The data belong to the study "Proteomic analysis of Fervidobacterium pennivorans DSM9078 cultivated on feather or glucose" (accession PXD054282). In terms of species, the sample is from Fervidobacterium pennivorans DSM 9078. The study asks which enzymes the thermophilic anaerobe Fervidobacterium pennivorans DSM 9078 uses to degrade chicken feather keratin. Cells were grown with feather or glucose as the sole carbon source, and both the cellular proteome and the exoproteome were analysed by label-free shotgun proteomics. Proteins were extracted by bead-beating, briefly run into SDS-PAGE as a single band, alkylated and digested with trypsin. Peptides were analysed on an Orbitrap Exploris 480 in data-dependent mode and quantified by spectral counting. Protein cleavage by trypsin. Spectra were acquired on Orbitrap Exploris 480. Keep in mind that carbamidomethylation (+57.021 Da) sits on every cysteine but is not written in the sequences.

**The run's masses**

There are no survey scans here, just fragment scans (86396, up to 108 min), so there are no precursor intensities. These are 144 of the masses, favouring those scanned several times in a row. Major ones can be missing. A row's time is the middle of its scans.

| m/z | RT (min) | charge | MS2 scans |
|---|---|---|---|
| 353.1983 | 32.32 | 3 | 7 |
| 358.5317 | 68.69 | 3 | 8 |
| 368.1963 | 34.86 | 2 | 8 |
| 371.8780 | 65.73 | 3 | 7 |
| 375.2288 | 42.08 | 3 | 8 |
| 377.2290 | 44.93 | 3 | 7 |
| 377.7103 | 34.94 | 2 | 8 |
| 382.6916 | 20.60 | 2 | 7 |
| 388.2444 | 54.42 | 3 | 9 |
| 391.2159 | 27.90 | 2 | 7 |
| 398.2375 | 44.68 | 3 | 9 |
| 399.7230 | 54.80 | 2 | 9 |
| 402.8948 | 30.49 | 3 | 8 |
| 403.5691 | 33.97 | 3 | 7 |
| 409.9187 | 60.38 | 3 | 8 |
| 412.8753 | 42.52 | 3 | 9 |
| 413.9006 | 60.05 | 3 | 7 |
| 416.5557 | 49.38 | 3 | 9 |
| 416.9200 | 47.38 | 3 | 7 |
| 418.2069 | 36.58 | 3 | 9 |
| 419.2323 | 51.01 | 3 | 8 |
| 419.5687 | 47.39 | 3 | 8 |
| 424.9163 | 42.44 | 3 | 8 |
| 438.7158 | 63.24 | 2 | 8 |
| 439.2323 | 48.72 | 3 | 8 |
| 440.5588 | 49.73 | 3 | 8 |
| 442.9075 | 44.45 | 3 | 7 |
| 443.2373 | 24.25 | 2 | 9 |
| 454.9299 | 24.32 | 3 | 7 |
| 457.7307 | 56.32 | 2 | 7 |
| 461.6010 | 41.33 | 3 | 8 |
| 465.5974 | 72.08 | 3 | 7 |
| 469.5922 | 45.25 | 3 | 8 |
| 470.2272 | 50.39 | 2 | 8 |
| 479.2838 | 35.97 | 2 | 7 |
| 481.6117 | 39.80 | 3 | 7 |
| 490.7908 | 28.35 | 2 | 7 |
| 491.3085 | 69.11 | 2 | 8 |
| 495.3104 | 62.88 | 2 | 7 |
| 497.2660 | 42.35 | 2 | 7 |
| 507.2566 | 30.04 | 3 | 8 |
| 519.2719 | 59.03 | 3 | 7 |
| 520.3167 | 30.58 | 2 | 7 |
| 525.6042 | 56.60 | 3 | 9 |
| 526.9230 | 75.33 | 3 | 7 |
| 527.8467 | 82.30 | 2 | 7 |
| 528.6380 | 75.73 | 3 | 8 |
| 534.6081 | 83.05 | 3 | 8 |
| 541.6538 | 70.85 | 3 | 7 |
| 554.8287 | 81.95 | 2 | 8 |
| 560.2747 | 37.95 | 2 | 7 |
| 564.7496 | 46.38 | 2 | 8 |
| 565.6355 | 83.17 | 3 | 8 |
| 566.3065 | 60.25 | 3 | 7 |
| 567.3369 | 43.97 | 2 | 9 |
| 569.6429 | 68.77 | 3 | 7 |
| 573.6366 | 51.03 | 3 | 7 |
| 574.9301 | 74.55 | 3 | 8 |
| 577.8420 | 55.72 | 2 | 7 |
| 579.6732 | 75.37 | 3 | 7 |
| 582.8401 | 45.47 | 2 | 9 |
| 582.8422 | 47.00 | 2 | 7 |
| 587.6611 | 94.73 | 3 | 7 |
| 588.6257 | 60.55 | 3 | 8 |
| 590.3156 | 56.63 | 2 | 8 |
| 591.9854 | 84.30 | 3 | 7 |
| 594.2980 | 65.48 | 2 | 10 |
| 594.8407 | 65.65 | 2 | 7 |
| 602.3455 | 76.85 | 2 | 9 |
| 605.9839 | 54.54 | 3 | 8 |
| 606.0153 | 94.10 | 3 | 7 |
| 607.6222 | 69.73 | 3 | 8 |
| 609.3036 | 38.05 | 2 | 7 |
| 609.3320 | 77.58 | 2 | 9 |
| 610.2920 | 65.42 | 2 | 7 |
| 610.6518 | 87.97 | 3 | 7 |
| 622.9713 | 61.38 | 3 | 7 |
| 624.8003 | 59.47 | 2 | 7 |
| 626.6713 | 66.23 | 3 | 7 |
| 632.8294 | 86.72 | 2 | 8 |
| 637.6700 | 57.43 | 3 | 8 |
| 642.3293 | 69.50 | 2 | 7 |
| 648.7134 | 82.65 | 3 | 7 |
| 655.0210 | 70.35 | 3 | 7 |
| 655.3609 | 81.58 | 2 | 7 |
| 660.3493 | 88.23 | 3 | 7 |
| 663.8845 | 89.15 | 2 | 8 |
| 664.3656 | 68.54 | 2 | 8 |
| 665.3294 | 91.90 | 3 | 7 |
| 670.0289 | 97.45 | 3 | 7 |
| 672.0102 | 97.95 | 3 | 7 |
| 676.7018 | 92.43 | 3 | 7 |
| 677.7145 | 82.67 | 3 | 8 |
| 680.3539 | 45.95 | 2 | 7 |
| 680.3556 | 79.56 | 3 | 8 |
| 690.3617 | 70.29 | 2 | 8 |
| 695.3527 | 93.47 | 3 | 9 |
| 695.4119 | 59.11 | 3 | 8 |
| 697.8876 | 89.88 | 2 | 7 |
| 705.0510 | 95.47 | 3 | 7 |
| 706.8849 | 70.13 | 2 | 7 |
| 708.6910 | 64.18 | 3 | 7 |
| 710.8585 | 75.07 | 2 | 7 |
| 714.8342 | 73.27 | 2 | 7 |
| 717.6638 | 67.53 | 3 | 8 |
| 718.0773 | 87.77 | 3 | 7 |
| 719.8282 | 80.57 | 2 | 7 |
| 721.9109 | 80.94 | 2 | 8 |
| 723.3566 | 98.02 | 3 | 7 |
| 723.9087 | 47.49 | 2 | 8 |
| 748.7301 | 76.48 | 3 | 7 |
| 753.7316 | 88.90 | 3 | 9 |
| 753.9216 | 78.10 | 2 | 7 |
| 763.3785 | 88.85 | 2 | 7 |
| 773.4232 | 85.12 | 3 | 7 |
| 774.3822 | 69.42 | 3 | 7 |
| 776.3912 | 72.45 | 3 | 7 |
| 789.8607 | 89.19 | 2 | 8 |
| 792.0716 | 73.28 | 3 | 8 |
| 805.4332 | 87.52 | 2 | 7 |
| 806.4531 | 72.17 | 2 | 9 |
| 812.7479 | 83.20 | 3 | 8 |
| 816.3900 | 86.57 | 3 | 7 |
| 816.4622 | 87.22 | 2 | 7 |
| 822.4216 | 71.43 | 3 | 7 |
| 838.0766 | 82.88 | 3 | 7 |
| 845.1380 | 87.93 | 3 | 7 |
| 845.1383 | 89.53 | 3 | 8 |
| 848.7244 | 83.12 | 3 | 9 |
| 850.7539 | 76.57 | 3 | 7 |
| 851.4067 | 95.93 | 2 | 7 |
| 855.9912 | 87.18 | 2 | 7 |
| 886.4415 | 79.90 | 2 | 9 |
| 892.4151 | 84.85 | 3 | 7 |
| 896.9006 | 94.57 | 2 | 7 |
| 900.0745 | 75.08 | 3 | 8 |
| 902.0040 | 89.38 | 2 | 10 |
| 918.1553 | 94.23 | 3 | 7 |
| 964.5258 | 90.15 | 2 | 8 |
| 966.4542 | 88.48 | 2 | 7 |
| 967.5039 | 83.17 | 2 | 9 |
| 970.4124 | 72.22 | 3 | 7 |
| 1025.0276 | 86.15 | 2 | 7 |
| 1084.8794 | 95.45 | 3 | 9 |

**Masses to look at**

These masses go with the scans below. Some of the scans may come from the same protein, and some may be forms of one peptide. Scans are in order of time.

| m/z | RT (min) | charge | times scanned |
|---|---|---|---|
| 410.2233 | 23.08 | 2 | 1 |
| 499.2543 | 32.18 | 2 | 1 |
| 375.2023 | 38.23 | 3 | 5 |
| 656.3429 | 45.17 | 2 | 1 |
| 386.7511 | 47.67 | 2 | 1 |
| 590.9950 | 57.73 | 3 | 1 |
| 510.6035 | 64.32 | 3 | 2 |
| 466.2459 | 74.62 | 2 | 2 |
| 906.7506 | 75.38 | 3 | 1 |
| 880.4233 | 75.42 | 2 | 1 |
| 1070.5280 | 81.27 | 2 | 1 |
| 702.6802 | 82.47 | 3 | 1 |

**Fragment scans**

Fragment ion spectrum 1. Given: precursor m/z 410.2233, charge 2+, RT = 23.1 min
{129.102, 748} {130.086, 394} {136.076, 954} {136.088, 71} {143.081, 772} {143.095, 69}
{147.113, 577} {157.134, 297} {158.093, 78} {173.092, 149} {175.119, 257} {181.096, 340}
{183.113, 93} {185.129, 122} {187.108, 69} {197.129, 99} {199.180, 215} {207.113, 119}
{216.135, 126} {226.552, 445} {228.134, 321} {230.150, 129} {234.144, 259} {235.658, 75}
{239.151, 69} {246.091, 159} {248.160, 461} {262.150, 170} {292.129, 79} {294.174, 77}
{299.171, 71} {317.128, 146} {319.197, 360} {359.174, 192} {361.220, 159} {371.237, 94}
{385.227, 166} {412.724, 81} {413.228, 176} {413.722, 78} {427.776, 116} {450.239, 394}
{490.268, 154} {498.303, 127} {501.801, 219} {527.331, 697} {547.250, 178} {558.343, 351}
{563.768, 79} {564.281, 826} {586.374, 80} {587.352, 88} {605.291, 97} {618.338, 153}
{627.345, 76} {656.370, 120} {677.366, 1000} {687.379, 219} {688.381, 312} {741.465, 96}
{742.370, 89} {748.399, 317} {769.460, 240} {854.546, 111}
Candidate: AALNMATK, 99%
Protein: Short-chain dehydrogenase (Ferpe_1478, H9UDF4)
Interpreted peaks: 129.10: y(1)-H2O, 130.09: y(1)-NH3, 143.08: b(2), 147.11: y(1), 230.15: y(2)-H2O, 248.16: y(2), 299.17: internal ALN, 317.13: internal NMA, 319.20: y(3), 359.17: internal LNM, 450.24: y(4), 547.25: y(5)-NH3, 564.28: y(5), 677.37: y(6), 748.40: y(7)

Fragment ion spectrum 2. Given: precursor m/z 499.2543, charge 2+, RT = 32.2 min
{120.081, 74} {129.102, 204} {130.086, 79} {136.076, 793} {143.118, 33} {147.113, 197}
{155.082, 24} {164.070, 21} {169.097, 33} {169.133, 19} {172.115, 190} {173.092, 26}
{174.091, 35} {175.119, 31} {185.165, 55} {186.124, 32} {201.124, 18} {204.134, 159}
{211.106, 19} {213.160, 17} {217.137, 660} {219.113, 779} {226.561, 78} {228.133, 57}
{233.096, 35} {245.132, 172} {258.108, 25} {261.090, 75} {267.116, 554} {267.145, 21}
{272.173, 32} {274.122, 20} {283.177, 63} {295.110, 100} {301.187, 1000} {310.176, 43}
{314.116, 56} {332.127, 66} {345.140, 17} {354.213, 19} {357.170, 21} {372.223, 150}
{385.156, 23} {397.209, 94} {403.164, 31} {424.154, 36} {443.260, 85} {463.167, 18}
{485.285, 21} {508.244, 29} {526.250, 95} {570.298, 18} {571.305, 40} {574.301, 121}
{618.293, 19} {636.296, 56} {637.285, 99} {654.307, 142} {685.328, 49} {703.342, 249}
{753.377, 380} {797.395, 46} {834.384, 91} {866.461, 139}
Candidate: MLVQESYK, 80%; or MIVQESYK, 20%
Mass alone cannot separate the I and L versions.
Protein: Short-chain dehydrogenase (Ferpe_1478, H9UDF4)
Interpreted peaks for the leading candidate: 129.10: y(1)-H2O, 130.09: y(1)-NH3, 136.08: immonium Y, 147.11: y(1), 217.14: a(2), 245.13: b(2), 310.18: y(2), 345.14: internal QES, 397.21: y(3), 508.24: y(4)-H2O, 526.25: y(4), 636.30: y(5)-H2O, 637.29: y(5)-NH3, 654.31: y(5), 753.38: y(6), 866.46: y(7)

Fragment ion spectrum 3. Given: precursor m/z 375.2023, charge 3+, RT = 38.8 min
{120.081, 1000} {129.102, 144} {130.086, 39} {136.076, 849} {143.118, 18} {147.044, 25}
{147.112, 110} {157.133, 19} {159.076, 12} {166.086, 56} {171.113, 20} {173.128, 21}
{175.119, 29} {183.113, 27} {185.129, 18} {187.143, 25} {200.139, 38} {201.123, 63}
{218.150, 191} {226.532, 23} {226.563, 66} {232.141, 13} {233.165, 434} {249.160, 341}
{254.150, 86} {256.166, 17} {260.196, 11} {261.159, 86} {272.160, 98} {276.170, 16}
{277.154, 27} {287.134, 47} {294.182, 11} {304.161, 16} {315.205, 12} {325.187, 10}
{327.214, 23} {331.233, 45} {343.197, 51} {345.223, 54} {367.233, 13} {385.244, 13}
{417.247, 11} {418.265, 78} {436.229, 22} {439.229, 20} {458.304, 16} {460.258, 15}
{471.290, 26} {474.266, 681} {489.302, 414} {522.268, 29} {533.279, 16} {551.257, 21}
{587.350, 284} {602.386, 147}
Candidate: no peptide assigned

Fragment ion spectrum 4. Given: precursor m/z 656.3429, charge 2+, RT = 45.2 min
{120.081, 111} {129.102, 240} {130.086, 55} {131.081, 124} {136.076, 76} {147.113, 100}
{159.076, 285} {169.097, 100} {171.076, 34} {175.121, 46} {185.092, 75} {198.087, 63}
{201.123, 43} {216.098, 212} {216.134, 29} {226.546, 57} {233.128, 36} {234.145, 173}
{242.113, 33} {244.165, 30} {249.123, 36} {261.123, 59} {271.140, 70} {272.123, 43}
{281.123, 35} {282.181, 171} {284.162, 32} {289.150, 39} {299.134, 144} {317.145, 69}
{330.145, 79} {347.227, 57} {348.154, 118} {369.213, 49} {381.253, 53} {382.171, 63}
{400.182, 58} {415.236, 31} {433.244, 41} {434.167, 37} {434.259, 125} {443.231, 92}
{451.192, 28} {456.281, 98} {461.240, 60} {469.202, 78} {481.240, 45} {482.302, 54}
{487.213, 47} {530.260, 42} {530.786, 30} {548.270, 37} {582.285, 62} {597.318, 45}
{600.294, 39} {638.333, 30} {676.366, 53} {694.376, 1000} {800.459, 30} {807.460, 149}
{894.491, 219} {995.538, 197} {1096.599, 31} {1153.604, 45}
Candidate: TGGTTSIPYSISK, 99%
Protein: Short-chain dehydrogenase (Ferpe_1478, H9UDF4)
Interpreted peaks: 129.10: y(1)-H2O, 130.09: y(1)-NH3, 131.08: a(2), 136.08: immonium Y, 147.11: y(1), 159.08: b(2), 198.09: b(3)-H2O, 201.12: internal SI, 216.10: b(3), 216.13: y(2)-H2O, 233.13: internal PY-CO, 234.15: y(2), 261.12: internal PY, 289.15: a(4), 299.13: b(4)-H2O, 317.15: b(4), 330.15: internal PYS-H2O, 347.23: y(3), 348.15: internal PYS, 400.18: b(5)-H2O, 434.26: y(4), 461.24: internal SIPY, 487.21: b(6)-H2O, 548.27: internal PYSIS, 597.32: y(5), 600.29: b(7)-H2O, 676.37: y(6)-H2O, 694.38: y(6), 807.46: y(7), 894.49: y(8), 995.54: y(9), 1153.60: y(11)

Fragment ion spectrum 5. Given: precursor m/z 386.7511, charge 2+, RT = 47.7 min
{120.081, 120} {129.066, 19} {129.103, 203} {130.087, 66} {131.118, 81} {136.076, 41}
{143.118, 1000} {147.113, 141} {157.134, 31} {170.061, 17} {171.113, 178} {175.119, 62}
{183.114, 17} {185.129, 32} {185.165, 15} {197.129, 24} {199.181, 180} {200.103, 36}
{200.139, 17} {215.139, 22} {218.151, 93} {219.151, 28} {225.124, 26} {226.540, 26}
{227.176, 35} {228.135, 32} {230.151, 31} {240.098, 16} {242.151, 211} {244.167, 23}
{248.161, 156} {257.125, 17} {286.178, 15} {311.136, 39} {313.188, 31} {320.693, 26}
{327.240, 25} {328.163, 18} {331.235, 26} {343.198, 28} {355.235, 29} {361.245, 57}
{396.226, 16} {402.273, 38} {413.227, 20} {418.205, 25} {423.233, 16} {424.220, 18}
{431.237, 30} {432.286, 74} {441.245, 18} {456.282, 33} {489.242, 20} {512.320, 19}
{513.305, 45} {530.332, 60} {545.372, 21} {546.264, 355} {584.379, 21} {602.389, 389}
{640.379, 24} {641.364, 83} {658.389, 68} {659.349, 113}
Candidate: GIGLALTK, 99%
Protein: Short-chain dehydrogenase (Ferpe_1478, H9UDF4)
Interpreted peaks: 129.10: y(1)-H2O, 130.09: y(1)-NH3, 143.12: a(2), 147.11: y(1), 157.13: internal LA-CO, 171.11: b(2), 185.13: internal LA, 197.13: internal LT-H2O, 200.14: a(3), 215.14: internal LT, 228.14: b(3), 230.15: y(2)-H2O, 242.15: internal GLA, 248.16: y(2), 286.18: internal ALT, 355.24: internal IGLA, 361.25: y(3), 432.29: y(4), 545.37: y(5), 584.38: y(6)-H2O, 602.39: y(6)

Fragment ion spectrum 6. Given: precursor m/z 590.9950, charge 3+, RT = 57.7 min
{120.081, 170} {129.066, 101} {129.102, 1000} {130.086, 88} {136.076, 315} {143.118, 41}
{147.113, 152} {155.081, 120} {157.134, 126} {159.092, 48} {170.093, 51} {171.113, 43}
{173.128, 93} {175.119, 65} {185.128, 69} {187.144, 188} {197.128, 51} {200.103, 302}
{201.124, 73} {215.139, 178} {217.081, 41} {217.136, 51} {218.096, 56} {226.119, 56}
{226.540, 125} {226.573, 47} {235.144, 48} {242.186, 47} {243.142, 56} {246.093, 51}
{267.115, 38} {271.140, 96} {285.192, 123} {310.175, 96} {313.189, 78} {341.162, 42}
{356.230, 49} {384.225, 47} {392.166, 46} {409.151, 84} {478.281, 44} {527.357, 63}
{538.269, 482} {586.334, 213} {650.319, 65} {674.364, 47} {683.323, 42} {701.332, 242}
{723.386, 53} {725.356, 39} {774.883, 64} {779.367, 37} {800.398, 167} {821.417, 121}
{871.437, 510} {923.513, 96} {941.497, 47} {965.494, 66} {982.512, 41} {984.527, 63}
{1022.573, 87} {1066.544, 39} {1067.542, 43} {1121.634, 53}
Candidate: LKNMYVVSIHPGWVK, 99%
Protein: Short-chain dehydrogenase (Ferpe_1478, H9UDF4)
Interpreted peaks: 129.10: y(1)-H2O, 130.09: y(1)-NH3, 136.08: immonium Y, 147.11: y(1), 159.09: immonium W, 242.19: b(2), 356.23: b(3), 586.33: y(5), 723.39: y(6), 923.51: y(8), 1022.57: y(9), 1121.63: y(10)

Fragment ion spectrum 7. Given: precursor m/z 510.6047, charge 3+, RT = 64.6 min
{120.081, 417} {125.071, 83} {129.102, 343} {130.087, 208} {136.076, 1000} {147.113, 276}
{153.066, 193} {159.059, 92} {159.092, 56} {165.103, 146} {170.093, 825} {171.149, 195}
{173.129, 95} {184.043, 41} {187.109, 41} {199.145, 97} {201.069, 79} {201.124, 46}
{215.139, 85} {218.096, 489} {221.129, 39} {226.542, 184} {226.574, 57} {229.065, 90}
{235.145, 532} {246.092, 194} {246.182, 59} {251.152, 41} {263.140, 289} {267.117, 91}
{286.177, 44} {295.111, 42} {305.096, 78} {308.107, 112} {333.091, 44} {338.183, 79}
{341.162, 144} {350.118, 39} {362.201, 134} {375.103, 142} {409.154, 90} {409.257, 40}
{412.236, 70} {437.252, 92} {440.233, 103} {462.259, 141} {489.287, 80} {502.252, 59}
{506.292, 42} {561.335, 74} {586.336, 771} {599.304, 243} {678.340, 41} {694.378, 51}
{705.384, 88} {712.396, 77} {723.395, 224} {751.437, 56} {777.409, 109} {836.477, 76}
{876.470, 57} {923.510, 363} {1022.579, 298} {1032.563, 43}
Compared with scan 6, this peptide measures about 241.17 Da lighter. Shared peaks include scan 6's y(1), y(5), y(6), y(8) and y(9).
Candidate: NMYVVSIHPGWVK, 99%
Protein: Short-chain dehydrogenase (Ferpe_1478, H9UDF4)
Interpreted peaks: 129.10: y(1)-H2O, 130.09: y(1)-NH3, 136.08: immonium Y, 147.11: y(1), 159.09: immonium W, 171.15: internal VV-CO, 173.13: internal SI-CO, 187.11: internal VS, 199.15: internal VV, 201.12: internal SI, 218.10: a(2), 229.07: b(2)-NH3, 235.15: internal YV-CO, 246.09: b(2), 246.18: y(2), 251.15: internal IH, 263.14: internal YV, 267.12: internal MY-CO, 286.18: internal VVS, 295.11: internal MY, 338.18: internal SIH, 341.16: internal PGW, 362.20: y(6)²⁺, 409.15: b(3), 437.25: internal VSIH, 440.23: internal PGWV, 462.26: y(8)²⁺, 489.29: y(4), 586.34: y(5), 723.40: y(6), 836.48: y(7), 923.51: y(8), 1022.58: y(9)

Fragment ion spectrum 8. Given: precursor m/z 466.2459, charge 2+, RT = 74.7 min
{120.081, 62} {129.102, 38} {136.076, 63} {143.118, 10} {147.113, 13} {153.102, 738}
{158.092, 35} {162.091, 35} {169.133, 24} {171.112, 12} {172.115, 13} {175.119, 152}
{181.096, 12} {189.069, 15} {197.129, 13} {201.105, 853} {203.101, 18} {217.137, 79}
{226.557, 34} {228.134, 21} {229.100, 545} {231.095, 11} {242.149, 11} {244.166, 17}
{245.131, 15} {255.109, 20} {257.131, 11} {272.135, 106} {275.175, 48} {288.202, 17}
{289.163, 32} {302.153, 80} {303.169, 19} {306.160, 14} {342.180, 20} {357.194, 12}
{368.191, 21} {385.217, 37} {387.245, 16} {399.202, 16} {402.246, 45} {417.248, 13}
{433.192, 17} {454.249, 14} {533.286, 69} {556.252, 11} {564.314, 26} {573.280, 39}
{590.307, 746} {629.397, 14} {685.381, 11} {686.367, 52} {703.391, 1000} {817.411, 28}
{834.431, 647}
Candidate: unassigned

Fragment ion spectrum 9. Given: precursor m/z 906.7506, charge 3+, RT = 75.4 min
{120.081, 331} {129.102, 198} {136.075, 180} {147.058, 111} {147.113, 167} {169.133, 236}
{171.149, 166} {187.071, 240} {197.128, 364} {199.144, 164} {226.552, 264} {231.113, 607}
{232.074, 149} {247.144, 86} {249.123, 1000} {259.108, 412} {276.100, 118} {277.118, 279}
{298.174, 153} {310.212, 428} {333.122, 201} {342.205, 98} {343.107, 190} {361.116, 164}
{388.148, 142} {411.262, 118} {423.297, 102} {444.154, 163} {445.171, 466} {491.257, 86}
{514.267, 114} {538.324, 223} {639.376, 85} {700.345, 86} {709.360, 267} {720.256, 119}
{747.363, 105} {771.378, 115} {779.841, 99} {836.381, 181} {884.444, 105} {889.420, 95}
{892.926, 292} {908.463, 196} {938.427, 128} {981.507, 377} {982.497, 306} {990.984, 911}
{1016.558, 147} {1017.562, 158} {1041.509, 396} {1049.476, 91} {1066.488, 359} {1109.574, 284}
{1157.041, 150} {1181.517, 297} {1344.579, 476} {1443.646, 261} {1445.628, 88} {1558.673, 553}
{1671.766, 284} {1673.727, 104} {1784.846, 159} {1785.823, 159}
Candidate: unidentified

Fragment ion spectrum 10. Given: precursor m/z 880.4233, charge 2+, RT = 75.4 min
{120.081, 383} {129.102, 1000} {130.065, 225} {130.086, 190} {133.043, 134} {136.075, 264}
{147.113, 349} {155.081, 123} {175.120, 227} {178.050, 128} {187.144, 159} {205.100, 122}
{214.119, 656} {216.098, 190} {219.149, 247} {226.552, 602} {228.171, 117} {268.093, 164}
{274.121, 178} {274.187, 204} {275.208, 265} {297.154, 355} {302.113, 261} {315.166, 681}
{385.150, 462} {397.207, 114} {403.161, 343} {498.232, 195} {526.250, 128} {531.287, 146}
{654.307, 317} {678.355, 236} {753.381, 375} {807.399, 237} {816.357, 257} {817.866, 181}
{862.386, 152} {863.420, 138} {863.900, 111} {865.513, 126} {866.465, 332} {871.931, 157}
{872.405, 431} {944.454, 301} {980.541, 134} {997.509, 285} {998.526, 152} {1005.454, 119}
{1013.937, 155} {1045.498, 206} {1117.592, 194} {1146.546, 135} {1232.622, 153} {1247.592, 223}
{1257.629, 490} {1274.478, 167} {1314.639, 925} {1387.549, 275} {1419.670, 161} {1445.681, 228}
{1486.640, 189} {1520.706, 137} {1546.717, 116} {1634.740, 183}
Candidate: VNTMGPYMLVQESYK, 65%; or VNTMGPYMIVQESYK, 30%
Mass alone cannot separate the I and L versions.
Protein: Short-chain dehydrogenase (Ferpe_1478, H9UDF4)
Interpreted peaks for the leading candidate: 129.10: y(1)-H2O, 130.09: y(1)-NH3, 136.08: immonium Y, 147.11: y(1), 214.12: b(2), 297.15: b(3)-H2O, 315.17: b(3), 397.21: y(3), 526.25: y(4), 654.31: y(5), 753.38: y(6), 866.47: y(7), 997.51: y(8), 1257.63: y(10), 1314.64: y(11), 1445.68: y(12), 1546.72: y(13)

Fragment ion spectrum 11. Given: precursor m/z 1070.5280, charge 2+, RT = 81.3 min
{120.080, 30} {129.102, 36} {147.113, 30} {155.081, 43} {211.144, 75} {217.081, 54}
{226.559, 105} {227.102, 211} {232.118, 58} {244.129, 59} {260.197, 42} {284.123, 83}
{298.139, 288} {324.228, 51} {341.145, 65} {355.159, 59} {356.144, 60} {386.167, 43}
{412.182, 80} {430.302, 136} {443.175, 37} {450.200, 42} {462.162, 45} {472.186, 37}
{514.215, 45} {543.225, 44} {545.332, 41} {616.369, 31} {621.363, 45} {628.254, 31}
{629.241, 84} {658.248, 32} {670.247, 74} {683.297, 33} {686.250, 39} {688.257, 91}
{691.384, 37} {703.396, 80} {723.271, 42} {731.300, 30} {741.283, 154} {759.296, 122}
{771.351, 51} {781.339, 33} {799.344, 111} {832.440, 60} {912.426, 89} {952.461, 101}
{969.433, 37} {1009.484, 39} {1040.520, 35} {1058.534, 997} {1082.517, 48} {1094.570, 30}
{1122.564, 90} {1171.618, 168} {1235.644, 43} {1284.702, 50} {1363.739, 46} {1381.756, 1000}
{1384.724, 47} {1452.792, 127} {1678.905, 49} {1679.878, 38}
Candidate: TDMGGPEAPLLPEESADGIIK, 99%
Protein: Short-chain dehydrogenase (Ferpe_1478, H9UDF4)
Interpreted peaks: 129.10: y(1)-H2O, 147.11: y(1), 155.08: internal GP, 211.14: internal PL, 217.08: b(2), 227.10: internal PE, 260.20: y(2), 284.12: internal GPE, 298.14: internal PEA, 324.23: internal PLL, 341.15: internal GGPE, 355.16: internal GPEA, 356.14: internal PEE, 430.30: y(4), 443.18: internal PEES, 462.16: b(5), 514.22: internal PEESA, 545.33: y(5), 616.37: y(6), 621.36: internal PEAPLL, 629.24: internal PEESAD, 670.25: b(7)-H2O, 688.26: b(7), 691.38: y(13)²⁺, 703.40: y(7), 731.30: a(8), 741.28: b(8)-H2O, 759.30: b(8), 832.44: y(8), 969.43: b(10), 1040.52: y(10)-H2O, 1058.53: y(10), 1082.52: b(11), 1171.62: y(11), 1284.70: y(12), 1363.74: y(13)-H2O, 1381.76: y(13), 1452.79: y(14)

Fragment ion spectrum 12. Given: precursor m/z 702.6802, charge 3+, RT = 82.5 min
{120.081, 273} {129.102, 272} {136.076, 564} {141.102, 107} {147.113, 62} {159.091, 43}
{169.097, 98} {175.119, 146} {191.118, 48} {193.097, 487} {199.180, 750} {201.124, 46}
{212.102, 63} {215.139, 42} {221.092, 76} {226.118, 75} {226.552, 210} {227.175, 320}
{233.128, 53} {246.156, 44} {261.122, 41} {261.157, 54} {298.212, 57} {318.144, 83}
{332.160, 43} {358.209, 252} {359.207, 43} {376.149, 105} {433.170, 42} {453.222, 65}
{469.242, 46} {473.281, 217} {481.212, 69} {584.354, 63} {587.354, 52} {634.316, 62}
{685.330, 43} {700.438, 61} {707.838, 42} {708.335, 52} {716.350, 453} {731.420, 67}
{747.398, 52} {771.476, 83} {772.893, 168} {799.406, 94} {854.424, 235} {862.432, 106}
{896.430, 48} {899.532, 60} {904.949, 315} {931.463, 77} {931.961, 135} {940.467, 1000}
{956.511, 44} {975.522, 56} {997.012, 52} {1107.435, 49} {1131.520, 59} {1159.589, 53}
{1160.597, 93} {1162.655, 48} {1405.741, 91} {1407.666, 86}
Candidate: no confident match

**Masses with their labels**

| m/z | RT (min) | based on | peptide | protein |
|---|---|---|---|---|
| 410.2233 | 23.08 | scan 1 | AALNMATK | Short-chain dehydrogenase (H9UDF4) |
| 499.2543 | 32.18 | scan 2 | MLVQESYK (I or L uncertain) | Short-chain dehydrogenase (H9UDF4) |
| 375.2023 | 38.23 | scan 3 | no label | - |
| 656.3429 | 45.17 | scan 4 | TGGTTSIPYSISK | Short-chain dehydrogenase (H9UDF4) |
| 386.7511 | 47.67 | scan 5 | GIGLALTK | Short-chain dehydrogenase (H9UDF4) |
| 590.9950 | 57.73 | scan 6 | LKNMYVVSIHPGWVK | Short-chain dehydrogenase (H9UDF4) |
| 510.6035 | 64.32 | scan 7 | NMYVVSIHPGWVK | Short-chain dehydrogenase (H9UDF4) |
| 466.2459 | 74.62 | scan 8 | no label | - |
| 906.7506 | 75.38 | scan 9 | no label | - |
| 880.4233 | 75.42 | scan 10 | VNTMGPYMLVQESYK (I or L uncertain) | Short-chain dehydrogenase (H9UDF4) |
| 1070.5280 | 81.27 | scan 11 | TDMGGPEAPLLPEESADGIIK | Short-chain dehydrogenase (H9UDF4) |
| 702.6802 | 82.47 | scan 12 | no label | - |

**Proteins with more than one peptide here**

- Scans 1, 2, 4, 5, 6, 7, 10 and 11: 8 peptides of Short-chain dehydrogenase (Ferpe_1478, H9UDF4). These scans cover residues 11-18, 95-109, 132-152 and 158-193 of its 214 residues.